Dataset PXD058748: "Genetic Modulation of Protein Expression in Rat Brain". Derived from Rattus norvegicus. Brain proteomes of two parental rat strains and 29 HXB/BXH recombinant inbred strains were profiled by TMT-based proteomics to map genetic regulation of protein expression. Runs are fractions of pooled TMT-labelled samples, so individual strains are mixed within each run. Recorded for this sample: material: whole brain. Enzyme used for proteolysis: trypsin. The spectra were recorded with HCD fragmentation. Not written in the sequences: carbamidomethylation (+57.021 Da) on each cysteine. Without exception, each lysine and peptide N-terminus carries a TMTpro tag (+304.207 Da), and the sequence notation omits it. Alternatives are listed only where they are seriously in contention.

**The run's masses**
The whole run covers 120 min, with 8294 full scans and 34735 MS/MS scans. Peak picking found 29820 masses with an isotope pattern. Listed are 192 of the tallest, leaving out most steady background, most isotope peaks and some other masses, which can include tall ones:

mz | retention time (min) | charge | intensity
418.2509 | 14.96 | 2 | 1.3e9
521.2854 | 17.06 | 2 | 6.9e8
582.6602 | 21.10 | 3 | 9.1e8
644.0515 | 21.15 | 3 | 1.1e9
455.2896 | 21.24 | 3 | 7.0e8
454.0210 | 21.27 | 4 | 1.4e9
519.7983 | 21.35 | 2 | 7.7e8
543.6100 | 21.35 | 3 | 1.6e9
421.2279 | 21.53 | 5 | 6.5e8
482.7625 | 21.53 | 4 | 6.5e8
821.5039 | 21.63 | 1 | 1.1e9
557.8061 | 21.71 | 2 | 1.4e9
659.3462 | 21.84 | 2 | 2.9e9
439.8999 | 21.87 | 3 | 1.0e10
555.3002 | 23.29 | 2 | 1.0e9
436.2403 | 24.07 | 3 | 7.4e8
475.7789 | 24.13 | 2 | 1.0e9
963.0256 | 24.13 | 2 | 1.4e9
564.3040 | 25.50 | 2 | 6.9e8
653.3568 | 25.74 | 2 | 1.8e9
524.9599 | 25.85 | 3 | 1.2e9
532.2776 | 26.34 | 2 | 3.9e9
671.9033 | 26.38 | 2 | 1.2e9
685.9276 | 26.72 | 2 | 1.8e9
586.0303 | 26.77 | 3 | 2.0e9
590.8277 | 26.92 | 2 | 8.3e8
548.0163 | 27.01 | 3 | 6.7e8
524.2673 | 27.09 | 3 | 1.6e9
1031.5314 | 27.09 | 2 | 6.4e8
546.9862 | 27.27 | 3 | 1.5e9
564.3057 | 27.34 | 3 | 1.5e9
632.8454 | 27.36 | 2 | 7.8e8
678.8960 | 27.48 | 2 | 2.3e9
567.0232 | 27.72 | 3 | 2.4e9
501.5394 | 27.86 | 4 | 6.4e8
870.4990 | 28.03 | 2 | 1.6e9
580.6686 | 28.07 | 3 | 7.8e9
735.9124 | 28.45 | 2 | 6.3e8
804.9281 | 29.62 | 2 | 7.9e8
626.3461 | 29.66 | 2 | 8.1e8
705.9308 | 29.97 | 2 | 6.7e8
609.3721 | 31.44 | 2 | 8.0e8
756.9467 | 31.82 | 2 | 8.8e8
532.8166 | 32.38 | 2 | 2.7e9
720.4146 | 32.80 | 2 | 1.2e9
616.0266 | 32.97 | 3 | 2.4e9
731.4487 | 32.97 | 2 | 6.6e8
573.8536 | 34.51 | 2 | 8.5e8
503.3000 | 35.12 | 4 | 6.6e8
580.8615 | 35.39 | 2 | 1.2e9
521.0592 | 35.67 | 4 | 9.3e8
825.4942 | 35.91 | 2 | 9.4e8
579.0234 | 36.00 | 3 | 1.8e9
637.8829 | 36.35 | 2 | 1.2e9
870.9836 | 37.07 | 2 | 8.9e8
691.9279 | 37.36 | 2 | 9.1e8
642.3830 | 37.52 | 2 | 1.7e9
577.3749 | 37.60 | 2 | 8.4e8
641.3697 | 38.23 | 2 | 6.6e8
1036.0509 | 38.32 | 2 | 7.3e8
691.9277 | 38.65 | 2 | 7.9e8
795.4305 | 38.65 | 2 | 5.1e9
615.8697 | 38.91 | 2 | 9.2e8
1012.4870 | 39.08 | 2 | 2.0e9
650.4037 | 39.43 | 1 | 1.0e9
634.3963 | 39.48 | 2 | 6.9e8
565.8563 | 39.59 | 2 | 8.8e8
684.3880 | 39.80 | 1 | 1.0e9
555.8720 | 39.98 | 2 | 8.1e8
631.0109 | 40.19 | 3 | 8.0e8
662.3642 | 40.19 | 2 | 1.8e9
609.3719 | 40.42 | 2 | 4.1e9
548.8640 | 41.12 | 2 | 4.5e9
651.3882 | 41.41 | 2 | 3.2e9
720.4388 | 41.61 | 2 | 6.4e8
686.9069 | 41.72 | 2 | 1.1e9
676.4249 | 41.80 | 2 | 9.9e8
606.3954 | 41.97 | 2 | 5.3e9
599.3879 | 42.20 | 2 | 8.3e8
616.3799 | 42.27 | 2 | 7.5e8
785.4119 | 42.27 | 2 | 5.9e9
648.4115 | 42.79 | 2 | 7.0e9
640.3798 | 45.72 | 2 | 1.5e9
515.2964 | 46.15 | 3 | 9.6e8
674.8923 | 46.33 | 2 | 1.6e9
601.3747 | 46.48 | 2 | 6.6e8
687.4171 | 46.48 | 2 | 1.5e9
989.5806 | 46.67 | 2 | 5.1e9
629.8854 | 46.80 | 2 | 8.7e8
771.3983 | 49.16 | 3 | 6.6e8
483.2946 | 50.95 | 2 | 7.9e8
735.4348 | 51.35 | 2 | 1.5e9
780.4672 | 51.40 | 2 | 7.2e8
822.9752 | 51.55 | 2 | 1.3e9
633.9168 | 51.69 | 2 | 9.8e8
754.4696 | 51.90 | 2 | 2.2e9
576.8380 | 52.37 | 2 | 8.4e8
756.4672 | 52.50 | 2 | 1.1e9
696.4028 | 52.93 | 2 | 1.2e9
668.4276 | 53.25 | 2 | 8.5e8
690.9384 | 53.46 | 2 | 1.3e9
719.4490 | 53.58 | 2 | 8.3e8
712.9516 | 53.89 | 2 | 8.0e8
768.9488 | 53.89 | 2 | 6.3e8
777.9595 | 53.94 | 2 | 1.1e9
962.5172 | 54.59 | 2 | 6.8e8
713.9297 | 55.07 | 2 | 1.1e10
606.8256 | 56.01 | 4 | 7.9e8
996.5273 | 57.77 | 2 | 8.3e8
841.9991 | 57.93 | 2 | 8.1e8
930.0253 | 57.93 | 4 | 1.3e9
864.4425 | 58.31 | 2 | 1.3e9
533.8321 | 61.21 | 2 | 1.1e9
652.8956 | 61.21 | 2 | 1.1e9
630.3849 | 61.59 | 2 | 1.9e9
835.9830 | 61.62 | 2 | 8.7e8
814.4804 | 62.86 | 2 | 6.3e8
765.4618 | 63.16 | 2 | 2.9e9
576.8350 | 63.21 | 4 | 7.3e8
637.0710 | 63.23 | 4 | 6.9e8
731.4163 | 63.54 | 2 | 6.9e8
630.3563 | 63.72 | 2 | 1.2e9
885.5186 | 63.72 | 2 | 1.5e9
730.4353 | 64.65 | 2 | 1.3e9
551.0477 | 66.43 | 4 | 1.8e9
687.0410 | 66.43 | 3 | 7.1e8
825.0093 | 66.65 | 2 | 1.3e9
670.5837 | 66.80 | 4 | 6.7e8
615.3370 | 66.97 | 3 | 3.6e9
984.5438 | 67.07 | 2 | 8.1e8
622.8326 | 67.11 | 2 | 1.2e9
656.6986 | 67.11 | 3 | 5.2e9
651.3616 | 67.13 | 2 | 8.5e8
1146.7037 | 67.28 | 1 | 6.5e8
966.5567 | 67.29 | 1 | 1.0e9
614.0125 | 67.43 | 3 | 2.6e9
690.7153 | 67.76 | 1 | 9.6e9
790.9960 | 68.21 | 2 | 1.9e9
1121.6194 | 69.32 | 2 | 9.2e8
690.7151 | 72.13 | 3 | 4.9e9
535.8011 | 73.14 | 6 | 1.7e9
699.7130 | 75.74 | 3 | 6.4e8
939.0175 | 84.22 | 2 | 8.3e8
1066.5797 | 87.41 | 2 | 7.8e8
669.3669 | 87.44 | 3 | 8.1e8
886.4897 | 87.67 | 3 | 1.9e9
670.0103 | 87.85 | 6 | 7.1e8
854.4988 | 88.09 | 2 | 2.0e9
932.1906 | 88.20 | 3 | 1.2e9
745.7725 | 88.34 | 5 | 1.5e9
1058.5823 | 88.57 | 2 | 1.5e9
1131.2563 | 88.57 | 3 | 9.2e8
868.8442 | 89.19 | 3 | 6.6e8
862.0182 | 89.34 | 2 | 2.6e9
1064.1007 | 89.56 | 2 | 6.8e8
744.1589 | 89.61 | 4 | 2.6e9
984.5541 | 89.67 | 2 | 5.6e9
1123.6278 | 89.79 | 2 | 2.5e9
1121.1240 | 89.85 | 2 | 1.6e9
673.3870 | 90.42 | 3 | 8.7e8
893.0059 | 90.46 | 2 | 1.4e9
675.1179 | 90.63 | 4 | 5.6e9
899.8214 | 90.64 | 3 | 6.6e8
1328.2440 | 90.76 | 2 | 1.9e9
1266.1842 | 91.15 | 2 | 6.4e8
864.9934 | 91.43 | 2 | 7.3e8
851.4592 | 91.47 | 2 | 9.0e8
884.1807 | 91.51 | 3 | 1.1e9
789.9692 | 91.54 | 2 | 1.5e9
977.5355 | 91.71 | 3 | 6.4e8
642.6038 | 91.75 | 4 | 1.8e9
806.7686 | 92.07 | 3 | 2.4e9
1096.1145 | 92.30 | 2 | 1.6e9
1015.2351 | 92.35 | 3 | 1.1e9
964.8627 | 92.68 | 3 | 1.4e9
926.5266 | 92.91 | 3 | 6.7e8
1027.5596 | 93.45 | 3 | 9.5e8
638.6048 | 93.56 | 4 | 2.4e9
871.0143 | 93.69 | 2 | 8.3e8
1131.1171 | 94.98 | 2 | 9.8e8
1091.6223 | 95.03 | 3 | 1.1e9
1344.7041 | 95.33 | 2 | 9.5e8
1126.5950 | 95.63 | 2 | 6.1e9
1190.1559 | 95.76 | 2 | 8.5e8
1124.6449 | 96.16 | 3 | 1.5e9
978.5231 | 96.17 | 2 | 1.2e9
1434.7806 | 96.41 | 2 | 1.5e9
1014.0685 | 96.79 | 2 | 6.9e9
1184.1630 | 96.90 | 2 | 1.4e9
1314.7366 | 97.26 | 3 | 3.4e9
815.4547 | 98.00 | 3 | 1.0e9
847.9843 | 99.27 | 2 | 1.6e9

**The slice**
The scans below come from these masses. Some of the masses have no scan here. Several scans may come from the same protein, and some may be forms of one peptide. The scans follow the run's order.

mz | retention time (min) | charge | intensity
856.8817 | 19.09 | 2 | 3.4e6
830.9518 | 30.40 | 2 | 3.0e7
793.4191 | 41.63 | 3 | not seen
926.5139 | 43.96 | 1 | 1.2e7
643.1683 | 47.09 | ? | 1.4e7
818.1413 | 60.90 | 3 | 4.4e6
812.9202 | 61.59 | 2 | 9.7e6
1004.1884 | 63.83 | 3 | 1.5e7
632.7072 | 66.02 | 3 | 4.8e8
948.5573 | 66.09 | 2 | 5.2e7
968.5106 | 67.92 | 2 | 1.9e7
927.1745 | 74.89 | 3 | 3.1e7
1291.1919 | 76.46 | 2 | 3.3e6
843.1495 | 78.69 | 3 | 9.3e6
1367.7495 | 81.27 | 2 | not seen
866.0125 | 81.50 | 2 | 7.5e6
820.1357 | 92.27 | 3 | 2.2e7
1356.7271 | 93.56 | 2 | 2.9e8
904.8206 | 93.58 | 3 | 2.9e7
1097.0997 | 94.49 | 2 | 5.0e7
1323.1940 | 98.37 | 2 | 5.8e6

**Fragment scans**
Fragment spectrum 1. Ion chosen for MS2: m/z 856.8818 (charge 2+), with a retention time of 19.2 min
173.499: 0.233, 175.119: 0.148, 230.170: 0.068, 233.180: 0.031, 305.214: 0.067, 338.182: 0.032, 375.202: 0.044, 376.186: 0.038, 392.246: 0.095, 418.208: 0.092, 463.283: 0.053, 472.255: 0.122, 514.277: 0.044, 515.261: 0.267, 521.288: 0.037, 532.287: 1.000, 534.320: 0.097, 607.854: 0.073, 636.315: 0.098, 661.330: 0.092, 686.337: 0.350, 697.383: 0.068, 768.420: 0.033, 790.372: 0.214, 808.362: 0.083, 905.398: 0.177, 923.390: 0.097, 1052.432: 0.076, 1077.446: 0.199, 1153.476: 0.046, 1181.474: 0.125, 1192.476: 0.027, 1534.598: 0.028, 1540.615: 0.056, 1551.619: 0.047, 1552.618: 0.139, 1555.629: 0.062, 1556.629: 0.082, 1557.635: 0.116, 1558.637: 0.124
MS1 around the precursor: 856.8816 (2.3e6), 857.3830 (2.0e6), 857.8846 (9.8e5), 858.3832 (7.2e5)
Top candidate: SEDGDDEEPPYR
Estimated probability: 0.99
From: SAM and SH3 domain containing 1 (Sash1, A0A8I6GLI1)
Fragment assignments:
ion	m/z
y4	532.287
y4-NH3	515.261
y6	790.372
y9	1077.446
y7	905.398
y1	175.119
b8	1181.474
b3	636.315
b6	923.390
b1	392.246
y3-NH3	418.208
y5	661.330
b5	808.362
b7	1052.432
intact tag	305.214
a8	1153.476
y4-H2O	514.277
b2	521.288
y2	338.182
y10	1192.476

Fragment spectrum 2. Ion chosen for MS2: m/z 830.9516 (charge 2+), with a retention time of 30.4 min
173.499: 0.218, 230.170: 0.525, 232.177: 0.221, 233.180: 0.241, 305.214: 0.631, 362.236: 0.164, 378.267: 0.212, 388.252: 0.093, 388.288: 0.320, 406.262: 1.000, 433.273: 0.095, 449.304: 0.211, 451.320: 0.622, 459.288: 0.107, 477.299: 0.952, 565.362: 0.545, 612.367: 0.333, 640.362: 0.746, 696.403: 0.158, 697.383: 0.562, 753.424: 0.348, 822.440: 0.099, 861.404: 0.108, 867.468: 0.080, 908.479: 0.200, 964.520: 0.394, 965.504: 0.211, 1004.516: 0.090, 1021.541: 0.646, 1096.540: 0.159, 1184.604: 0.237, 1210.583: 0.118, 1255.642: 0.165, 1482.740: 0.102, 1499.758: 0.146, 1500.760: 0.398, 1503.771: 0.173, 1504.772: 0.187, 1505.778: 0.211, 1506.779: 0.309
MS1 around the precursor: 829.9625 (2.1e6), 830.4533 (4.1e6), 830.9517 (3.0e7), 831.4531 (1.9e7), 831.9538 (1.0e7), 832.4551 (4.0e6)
Top candidate: TAYGPNGMNK
Estimated probability: 0.99
From: T-complex protein 1 subunit theta (Cct8, D4ACB8)
Fragment assignments:
ion	m/z
b1	406.262
b2	477.299
b3	640.362
y7	1021.541
intact tag	305.214
y1	451.320
b4	697.383
y2	565.362
y6	964.520
y4	753.424
a3	612.367
y8	1184.604
a1	378.267
a2	449.304
b7	965.504
b6	908.479
y9	1255.642
b8	1096.540
y3	696.403
b9	1210.583
b2-H2O	459.288
parent-NH3 2+	822.440
y7-NH3	1004.516
y5	867.468

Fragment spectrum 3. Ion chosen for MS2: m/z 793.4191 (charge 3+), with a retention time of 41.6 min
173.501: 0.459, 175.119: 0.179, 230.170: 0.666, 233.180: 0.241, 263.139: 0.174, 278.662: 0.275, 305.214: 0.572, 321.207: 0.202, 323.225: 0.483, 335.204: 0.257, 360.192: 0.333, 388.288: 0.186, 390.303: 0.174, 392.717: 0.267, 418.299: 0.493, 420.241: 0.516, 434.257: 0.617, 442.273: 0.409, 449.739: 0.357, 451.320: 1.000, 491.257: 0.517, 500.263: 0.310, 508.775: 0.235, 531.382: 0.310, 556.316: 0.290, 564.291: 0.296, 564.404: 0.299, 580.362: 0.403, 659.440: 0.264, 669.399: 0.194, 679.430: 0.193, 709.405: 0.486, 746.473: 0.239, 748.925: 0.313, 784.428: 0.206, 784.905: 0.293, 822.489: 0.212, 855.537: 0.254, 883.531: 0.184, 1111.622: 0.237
Top candidate: HNLDNTQLDNSLEEK
Estimated probability: 0.99
From: SR-related CTD-associated factor 11 (Scaf11, A0A8I6GKB6)
Fragment assignments:
ion	m/z
y1	451.320
intact tag	305.214
b6-H2O 2+	491.257
y3	709.405
b1	442.273
y2	580.362
b5 2+	449.739
b6 2+	500.263
b7 2+	564.291
b2	556.316
b2 2+	278.662
b4 2+	392.717
b3 2+	335.204
y4	822.489
b4	784.428
b3	669.399

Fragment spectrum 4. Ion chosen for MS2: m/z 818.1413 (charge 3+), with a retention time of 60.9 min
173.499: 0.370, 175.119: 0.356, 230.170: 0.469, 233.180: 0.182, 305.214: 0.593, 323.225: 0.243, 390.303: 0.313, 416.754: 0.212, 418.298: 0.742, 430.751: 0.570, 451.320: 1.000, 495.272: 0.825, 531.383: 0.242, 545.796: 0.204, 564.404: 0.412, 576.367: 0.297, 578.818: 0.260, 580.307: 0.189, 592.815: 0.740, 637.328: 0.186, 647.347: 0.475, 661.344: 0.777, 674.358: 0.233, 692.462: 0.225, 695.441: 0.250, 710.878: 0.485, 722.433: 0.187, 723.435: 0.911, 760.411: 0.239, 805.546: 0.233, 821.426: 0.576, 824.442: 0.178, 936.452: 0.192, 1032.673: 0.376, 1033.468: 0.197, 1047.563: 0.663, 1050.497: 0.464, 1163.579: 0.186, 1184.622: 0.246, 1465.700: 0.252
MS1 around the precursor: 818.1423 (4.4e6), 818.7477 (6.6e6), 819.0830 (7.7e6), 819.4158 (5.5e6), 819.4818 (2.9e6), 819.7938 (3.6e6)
Top candidate: IITENGDHHVVQLQLK
Estimated probability: 0.99
From: Plexin-A4 (Plxna4, D3ZES7)
Fragment assignments:
ion	m/z
y1	451.320
b9 2+	661.344
b1	418.298
b8 2+	592.815
b7	1047.563
intact tag	305.214
b10 2+	710.878
y2	564.404
y6	1032.673
a1	390.303
b8	1184.622
b2	531.383
b11 2+	760.411
y4	805.546
y3	692.462
b12 2+	824.442

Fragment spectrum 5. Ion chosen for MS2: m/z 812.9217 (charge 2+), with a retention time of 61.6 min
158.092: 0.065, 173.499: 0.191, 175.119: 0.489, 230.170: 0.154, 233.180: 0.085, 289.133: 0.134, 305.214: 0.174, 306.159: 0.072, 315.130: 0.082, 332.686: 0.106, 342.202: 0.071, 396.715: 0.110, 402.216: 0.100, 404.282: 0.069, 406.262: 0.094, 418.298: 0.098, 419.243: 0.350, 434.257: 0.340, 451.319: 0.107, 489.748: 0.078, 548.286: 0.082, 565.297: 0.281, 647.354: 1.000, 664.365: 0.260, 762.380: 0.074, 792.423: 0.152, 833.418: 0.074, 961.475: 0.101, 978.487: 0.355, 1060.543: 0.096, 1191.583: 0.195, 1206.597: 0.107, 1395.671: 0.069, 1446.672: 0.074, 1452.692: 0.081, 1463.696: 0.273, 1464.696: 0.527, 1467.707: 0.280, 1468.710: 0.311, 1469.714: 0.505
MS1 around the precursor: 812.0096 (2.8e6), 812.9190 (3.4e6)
Top candidate: EMVQADVELMR
Estimated probability: 0.99
From: GDP-mannose 4,6 dehydratase (Gmds, F7FFK9)
Fragment assignments:
ion	m/z
y5	647.354
y1	175.119
b6	978.487
y3	419.243
b1	434.257
b2	565.297
b3	664.365
y10	1191.583
intact tag	305.214
b4	792.423
y2-NH3	289.133
b8	1206.597
y8	961.475
y3-NH3	402.216
y9	1060.543
a1	406.262
y4	548.286
int QAD	315.130
y7	833.418
y6	762.380
y2	306.159
int VEL	342.202
y1-NH3	158.092

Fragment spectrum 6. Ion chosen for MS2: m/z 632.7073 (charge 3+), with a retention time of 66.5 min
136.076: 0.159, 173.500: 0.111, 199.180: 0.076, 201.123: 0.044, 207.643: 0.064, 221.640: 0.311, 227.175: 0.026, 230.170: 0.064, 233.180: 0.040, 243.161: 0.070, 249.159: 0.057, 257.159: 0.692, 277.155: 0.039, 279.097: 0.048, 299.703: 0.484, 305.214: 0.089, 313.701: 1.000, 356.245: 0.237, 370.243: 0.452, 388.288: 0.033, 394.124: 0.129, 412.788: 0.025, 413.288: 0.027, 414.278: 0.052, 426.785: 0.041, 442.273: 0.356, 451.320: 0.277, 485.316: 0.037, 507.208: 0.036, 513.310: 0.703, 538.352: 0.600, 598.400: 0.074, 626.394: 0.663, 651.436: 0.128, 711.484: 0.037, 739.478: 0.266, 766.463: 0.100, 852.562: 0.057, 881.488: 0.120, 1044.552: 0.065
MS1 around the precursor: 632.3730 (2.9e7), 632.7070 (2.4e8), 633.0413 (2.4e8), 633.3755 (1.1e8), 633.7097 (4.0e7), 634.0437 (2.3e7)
Top candidate: HALIIYDDLSK
Estimated probability: 0.99
From: ATP synthase F(1) complex subunit alpha, mitochondrial (Atp5f1a, P15999)
Fragment assignments:
ion	m/z
b3 2+	313.701
b2	513.310
b2 2+	257.159
b3	626.394
y2	538.352
b4 2+	370.243
b1	442.273
b1 2+	221.640
y1	451.320
b4	739.478
imm Y	136.076
int YDD	394.124
y3	651.436
y5	881.488
y4	766.463
intact tag	305.214
int LI-CO	199.180
a3	598.400
y6	1044.552
int IY-CO	249.159
b5	852.562
a1	414.278
int YD	279.097
int LS	201.123
b5 2+	426.785
int IY	277.155
a2	485.316
a4	711.484
int IYDD	507.208
int LI	227.175

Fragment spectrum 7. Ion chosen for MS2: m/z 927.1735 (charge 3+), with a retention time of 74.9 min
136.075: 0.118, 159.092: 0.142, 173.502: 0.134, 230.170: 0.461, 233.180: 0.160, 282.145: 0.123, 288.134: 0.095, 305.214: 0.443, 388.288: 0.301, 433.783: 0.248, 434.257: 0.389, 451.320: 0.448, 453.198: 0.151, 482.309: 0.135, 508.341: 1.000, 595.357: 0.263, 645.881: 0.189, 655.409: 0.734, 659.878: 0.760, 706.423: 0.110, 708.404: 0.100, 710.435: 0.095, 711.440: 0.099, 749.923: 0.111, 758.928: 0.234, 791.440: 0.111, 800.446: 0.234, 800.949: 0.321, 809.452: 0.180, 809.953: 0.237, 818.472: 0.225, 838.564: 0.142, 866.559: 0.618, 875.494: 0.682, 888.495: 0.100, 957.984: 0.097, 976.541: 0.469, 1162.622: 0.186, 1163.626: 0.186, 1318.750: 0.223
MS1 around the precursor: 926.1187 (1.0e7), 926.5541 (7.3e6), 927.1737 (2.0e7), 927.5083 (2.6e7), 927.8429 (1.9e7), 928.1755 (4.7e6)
Top candidate: EKPPEEPTTWTGYFGK
Estimated probability: 0.99
From: WD repeat domain phosphoinositide-interacting protein 2 (Wipi2, Q6AY57)
Fragment assignments:
ion	m/z
y2	508.341
b6 2+	659.878
y3	655.409
y5	875.494
b2	866.559
y6	976.541
y1	451.320
intact tag	305.214
b1	434.257
b9-H2O 2+ isotope	800.949
b5 2+	595.357
b2 2+	433.783
b9 2+ isotope	809.953
b8 2+	758.928
b9-H2O 2+	800.446
y4	818.472
b6	1318.750
y7 isotope	1163.626
y7	1162.622
b9 2+	809.452
int PPEE	453.198
imm W	159.092
a2	838.564
b3 2+	482.309
imm Y	136.075
b8-H2O 2+	749.923
b7 2+	708.404
int TW	288.134

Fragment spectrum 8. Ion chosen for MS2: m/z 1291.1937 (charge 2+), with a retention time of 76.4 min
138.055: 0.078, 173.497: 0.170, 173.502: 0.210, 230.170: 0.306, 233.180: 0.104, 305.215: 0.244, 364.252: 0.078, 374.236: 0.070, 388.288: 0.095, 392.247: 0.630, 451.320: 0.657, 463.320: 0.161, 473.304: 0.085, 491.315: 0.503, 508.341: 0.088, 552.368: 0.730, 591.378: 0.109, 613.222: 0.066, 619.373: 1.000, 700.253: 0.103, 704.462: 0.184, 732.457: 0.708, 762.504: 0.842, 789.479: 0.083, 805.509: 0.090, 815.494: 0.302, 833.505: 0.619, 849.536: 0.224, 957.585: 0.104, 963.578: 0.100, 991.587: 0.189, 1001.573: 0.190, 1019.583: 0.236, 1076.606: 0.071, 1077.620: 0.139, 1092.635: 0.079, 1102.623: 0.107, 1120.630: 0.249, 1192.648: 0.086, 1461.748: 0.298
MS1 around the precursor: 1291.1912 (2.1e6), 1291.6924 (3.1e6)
Top candidate: SVQLTWTPGDDNNSPITK
Estimated probability: 0.99
From: Neuronal cell adhesion molecule (Nrcam, P97686)
Fragment assignments:
ion	m/z
b3	619.373
y4	762.504
y2	552.368
b4	732.457
y1	451.320
b1	392.247
b5	833.505
b2	491.315
b5-H2O	815.494
y11	1461.748
b7	1120.630
intact tag	305.215
b6	1019.583
y5	849.536
b6-H2O	1001.573
a6	991.587
a4	704.462
a2	463.320
y7	1077.620
a3	591.378
b7-H2O	1102.623
y6	963.578
a5	805.509
y8	1192.648
b2-H2O	473.304
a7	1092.635
a1	364.252
int PGDDNN	613.222

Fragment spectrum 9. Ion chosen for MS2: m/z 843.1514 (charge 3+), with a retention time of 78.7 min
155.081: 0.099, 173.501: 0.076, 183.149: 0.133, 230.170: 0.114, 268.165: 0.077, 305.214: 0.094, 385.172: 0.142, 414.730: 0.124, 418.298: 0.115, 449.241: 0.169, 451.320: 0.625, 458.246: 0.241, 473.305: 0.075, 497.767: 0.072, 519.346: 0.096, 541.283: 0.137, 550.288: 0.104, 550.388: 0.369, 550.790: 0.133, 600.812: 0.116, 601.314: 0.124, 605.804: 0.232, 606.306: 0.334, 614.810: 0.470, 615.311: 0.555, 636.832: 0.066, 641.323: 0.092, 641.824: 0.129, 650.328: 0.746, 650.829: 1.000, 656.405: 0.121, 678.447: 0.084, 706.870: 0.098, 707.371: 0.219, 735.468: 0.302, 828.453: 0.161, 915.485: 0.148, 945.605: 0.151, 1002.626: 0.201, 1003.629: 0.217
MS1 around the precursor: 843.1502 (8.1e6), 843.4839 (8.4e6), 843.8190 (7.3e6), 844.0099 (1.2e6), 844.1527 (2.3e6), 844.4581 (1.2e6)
Top candidate: LTHGDSPSEALIGPLGQVK
Estimated probability: 0.99
From: Extended synaptotagmin-1 (Esyt1, Q9Z1X1)
Fragment assignments:
ion	m/z
b10 2+ isotope	650.829
b10 2+	650.328
y1	451.320
b9 2+ isotope	615.311
b9 2+	614.810
y2	550.388
b9-H2O 2+ isotope	606.306
y4	735.468
b6 2+	458.246
b9-H2O 2+	605.804
y7 isotope	1003.629
y7	1002.626
b6-H2O 2+	449.241
b5	828.453
y6	945.605
b6	915.485
int PSEA	385.172
b8-H2O 2+	541.283
b8 2+ isotope	550.790
b10-H2O 2+ isotope	641.824
b5 2+	414.730
b3	656.405
b1	418.298
b8 2+	550.288
int GP	155.081
b11 2+	706.870
b2	519.346
intact tag	305.214
b10-H2O 2+	641.323
y3	678.447
int IGP	268.165
y6 2+	473.305
b7-H2O 2+	497.767

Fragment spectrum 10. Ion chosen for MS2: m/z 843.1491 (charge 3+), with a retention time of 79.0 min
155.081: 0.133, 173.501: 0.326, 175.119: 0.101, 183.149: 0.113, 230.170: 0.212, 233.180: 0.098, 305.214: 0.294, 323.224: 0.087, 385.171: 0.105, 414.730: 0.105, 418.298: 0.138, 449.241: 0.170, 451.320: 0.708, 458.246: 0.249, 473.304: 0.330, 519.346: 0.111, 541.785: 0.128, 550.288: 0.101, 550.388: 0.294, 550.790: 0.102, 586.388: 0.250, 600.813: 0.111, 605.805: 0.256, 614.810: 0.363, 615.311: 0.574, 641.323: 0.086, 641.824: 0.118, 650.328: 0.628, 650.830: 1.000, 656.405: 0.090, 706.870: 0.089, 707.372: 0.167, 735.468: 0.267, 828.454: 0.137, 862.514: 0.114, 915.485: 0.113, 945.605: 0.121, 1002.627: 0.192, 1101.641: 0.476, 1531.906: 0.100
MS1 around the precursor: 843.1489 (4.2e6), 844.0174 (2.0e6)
The same precursor as scan 9 and at about the same time. Recurring here: scan 9's b10 2+, b11 2+, y1, y2, y4, y6, y6 2+ and y7.
Top candidate: LTHGDSPSEALIGPLGQVK
Estimated probability: 0.99
From: Extended synaptotagmin-1 (Esyt1, Q9Z1X1)
Fragment assignments:
ion	m/z
b10 2+ isotope	650.830
y1	451.320
b10 2+	650.328
b9 2+	614.810
y6 2+	473.304
intact tag	305.214
y2	550.388
y4	735.468
b9-H2O 2+	605.805
b6 2+	458.246
y7	1002.627
b6-H2O 2+	449.241
b1	418.298
b5	828.454
int GP	155.081
y6	945.605
b10-H2O 2+ isotope	641.824
b6	915.485
b2	519.346
int PSEA	385.171
b5 2+	414.730
b8 2+ isotope	550.790
b8 2+	550.288
b3	656.405
b11 2+	706.870
b10-H2O 2+	641.323

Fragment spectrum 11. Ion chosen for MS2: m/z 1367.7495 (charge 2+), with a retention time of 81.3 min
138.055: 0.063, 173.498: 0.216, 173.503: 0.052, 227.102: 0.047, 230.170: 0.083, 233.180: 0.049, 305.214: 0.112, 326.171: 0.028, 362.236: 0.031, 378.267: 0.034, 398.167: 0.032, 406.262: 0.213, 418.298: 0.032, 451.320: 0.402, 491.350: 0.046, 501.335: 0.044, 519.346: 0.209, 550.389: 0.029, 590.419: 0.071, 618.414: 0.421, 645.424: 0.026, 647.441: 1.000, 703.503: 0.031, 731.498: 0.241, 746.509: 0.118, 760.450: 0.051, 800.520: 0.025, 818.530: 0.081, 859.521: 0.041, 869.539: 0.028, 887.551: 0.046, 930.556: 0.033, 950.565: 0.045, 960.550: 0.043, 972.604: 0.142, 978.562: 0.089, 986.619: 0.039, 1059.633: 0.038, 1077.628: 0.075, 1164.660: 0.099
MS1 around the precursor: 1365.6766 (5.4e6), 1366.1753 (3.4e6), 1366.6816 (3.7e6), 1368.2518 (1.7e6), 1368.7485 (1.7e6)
Top candidate: TLVLSCVSPDNANSPEVPVK
Estimated probability: 0.99
From: Plexin-A4 (Plxna4, D3ZES7)
Fragment assignments:
ion	m/z
y3	647.441
b3	618.414
y1	451.320
b4	731.498
b1	406.262
b2	519.346
y6	972.604
y4	746.509
intact tag	305.214
b8	1164.660
b6	978.562
b5	818.530
b7	1077.628
a3	590.419
int PE	227.102
a2	491.350
a6	950.565
b2-H2O	501.335
b6-H2O	960.550
y7	1059.633
a1	378.267
int PDNA	398.167
a4	703.503
y2	550.389
int PEV	326.171
b5-H2O	800.520

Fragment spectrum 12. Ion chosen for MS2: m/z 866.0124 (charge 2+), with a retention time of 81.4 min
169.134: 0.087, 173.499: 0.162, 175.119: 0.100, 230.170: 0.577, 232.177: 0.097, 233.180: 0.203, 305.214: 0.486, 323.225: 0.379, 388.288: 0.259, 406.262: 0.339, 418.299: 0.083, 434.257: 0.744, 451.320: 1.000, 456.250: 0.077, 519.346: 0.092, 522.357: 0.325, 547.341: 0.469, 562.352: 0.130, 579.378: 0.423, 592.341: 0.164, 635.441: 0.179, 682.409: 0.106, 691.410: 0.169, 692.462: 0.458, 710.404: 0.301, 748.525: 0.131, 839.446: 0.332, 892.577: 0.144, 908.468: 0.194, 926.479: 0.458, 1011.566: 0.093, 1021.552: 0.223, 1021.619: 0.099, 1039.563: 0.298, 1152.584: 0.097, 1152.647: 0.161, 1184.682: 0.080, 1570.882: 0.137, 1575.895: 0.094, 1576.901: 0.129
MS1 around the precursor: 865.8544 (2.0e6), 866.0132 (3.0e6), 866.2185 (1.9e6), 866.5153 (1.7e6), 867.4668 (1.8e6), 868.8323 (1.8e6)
Top candidate: ELYESILQK
Estimated probability: 0.99
From: Phosphatidate cytidylyltransferase, mitochondrial (Tamm41, D3ZKT0)
Fragment assignments:
ion	m/z
y1	451.320
b1	434.257
intact tag	305.214
b2	547.341
b5	926.479
y3	692.462
y2	579.378
a1	406.262
b4	839.446
b3	710.404
b6	1039.563
b6-H2O	1021.552
b5-H2O	908.468
b7	1152.647
y5	892.577
y2-NH3	562.352
a3	682.409
y6	1021.619
a6	1011.566
a2	519.346
y7	1184.682

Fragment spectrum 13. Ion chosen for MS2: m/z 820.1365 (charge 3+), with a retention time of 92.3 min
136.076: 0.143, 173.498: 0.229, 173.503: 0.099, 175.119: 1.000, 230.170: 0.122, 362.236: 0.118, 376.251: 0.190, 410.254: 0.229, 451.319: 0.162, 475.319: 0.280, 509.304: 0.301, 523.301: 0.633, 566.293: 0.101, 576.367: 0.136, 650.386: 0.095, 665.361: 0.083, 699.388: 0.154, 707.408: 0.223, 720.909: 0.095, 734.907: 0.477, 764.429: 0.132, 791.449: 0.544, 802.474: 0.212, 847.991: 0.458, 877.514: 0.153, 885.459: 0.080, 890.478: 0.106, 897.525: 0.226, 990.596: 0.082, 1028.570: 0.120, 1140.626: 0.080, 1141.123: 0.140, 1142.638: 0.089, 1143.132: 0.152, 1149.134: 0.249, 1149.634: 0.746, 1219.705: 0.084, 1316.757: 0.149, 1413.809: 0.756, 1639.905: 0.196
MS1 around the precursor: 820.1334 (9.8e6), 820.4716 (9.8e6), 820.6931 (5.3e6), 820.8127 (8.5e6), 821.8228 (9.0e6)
Top candidate: GITSRPEPPSAAILVVYLDR
Estimated probability: 0.99
From: Extended synaptotagmin-1 (Esyt1, Q9Z1X1)
Fragment assignments:
ion	m/z
y1	175.119
y13	1413.809
b7 2+	523.301
b13 2+	791.449
b12 2+	734.907
b14 2+	847.991
b2	475.319
b5 2+	410.254
b15 2+	897.525
y13 2+	707.408
b5-NH3	802.474
y15	1639.905
b11 2+	699.388
y7	877.514
y12	1316.757
imm Y	136.076
b3	576.367
y6	764.429
b7-NH3	1028.570
b1	362.236
y4	566.293
b8	1142.638
y11	1219.705
y5	665.361
y8	990.596

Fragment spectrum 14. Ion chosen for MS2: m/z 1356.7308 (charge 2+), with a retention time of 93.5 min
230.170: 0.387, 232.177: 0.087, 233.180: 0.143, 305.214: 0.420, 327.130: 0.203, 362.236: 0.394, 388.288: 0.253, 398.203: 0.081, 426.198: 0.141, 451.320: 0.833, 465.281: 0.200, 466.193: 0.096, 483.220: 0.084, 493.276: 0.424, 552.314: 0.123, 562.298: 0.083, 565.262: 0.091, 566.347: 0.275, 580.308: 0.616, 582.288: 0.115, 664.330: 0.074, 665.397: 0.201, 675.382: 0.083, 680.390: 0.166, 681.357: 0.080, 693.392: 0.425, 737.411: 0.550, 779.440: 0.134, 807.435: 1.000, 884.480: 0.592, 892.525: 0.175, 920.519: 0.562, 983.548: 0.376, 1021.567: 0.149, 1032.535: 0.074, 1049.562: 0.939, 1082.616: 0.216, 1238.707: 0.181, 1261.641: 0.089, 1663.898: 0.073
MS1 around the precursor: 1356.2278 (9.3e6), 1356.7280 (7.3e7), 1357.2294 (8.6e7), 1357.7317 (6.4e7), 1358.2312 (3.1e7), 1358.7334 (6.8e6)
Top candidate: GMSLNLEPDNVGVVVFGNDK
Estimated probability: 0.99
From: ATP synthase F(1) complex subunit alpha, mitochondrial (Atp5f1a, P15999)
Fragment assignments:
ion	m/z
b5	807.435
b7	1049.562
y1	451.320
b3	580.308
y5	884.480
b6	920.519
y4	737.411
b4	693.392
b2	493.276
intact tag	305.214
b1	362.236
y6	983.548
y2	566.347
y7	1082.616
int PDN	327.130
a4	665.397
a2	465.281
y9	1238.707
a6	892.525
y3	680.390
a7	1021.567
int PDNV	426.198
a5	779.440
a3	552.314
int PDNVGV	582.288
b9	1261.641
int PDNVG	483.220
b4-H2O	675.382
b3-H2O	562.298
b7-NH3	1032.535
y13	1663.898

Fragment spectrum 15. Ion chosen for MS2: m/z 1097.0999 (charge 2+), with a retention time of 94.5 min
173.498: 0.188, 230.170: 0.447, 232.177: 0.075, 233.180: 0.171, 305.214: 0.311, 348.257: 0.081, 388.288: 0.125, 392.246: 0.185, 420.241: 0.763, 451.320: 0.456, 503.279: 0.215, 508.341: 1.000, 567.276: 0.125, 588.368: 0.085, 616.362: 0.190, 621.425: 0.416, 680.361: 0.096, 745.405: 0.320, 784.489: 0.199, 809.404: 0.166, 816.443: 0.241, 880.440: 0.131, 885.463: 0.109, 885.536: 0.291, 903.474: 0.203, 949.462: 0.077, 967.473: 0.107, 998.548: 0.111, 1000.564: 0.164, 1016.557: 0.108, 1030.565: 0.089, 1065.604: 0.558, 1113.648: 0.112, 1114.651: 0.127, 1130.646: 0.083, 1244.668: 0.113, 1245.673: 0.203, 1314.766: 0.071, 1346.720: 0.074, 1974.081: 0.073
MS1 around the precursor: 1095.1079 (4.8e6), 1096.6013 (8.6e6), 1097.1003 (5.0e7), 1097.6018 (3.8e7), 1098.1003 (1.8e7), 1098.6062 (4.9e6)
Top candidate: DM(+15.99)LEASILDTYLGK
Estimated probability: 0.99
From: T-complex protein 1 subunit theta (Cct8, D4ACB8)
Fragment assignments:
ion	m/z
y2	508.341
b1	420.241
y1	451.320
y3	621.425
b4-CH4SO	745.405
intact tag	305.214
y5	885.536
b5-CH4SO	816.443
b2-CH4SO	503.279
b6-CH4SO	903.474
y4	784.489
b3-CH4SO	616.362
a1	392.246
b4	809.404
y6	1000.564
b5	880.440
y7 isotope	1114.651
b2	567.276
b9-CH4SO	1244.668
y7	1113.648
b7-CH4SO	1016.557
b6	967.473
b3	680.361
b6-H2O	949.462

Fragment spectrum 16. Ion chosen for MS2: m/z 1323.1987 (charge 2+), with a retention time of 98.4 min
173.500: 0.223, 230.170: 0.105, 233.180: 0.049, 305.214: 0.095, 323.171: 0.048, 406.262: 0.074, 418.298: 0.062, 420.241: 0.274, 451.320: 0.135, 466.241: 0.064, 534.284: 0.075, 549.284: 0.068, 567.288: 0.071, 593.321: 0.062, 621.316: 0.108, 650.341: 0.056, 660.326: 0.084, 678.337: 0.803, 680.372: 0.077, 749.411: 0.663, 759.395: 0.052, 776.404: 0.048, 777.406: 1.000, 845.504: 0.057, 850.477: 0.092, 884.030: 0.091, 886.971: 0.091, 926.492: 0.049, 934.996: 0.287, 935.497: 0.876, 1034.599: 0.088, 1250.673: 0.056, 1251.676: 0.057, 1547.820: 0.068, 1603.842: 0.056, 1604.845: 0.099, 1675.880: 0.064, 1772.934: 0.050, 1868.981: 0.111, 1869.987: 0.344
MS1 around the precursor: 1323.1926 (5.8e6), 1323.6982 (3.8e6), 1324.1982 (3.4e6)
Top candidate: DGGSGVPPAGPGAASEALAVLTSFGR
Estimated probability: 0.90
From: Extended synaptotagmin-1 (Esyt1, Q9Z1X1)
Fragment assignments:
ion	m/z
b6	777.406
b5	678.337
a6	749.411
y20 2+	934.996
b1	420.241
y20	1868.981
b4	621.316
y17 isotope	1604.845
intact tag	305.214
y8	850.477
y10	1034.599
b5-H2O	660.326
y6	680.372
b3	534.284
y5	567.288
y4	466.241
a4	593.321
y12 isotope	1251.676
y17	1603.842
y12	1250.673
a5	650.341
b6-H2O	759.395
y20-NH3 2+	926.492
int PPAG	323.171

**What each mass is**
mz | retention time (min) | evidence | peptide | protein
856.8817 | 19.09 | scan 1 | SEDGDDEEPPYR | Sash1
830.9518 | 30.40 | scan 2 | TAYGPNGMNK | Cct8
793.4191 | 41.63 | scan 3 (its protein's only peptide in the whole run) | HNLDNTQLDNSLEEK | Scaf11 (rests on one peptide)
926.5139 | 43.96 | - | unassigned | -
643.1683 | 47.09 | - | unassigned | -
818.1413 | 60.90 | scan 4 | IITENGDHHVVQLQLK | Plxna4
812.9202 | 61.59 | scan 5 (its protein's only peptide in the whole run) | EMVQADVELMR | Gmds (rests on one peptide)
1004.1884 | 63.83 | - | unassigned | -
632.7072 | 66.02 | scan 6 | HALIIYDDLSK | Atp5f1a
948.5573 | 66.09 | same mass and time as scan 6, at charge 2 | HALIIYDDLSK | Atp5f1a
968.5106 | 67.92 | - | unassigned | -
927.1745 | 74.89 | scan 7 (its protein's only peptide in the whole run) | EKPPEEPTTWTGYFGK | Wipi2 (rests on one peptide)
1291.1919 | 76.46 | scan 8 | SVQLTWTPGDDNNSPITK | Nrcam
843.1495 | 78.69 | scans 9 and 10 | LTHGDSPSEALIGPLGQVK | Esyt1
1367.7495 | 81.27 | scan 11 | TLVLSCVSPDNANSPEVPVK | Plxna4
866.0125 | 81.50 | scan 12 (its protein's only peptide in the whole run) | ELYESILQK | Tamm41 (rests on one peptide)
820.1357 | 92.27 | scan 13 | GITSRPEPPSAAILVVYLDR | Esyt1
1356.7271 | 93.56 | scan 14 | GMSLNLEPDNVGVVVFGNDK | Atp5f1a
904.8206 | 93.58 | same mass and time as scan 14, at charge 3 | GMSLNLEPDNVGVVVFGNDK | Atp5f1a
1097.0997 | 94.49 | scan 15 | DM(+15.99)LEASILDTYLGK | Cct8
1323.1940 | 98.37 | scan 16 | DGGSGVPPAGPGAASEALAVLTSFGR | Esyt1

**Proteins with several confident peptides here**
- Scans 2 and 15: 2 peptides of T-complex protein 1 subunit theta (Cct8, D4ACB8). These scans cover residues 45-54 and 491-504 of its 548 residues.
- Scans 4 and 11: 2 peptides of Plexin-A4 (Plxna4, D3ZES7). These scans cover residues 622-637 and 1498-1517 of its 1893 residues.
- Scans 6 and 14: 2 peptides of ATP synthase F(1) complex subunit alpha, mitochondrial (Atp5f1a, P15999). These scans cover residues 104-123 and 306-316 of its 553 residues.
- Scans 9, 10, 13 and 16: 3 peptides of Extended synaptotagmin-1 (Esyt1, Q9Z1X1). These scans cover residues 27-52, 459-478 and 942-960 of its 1088 residues.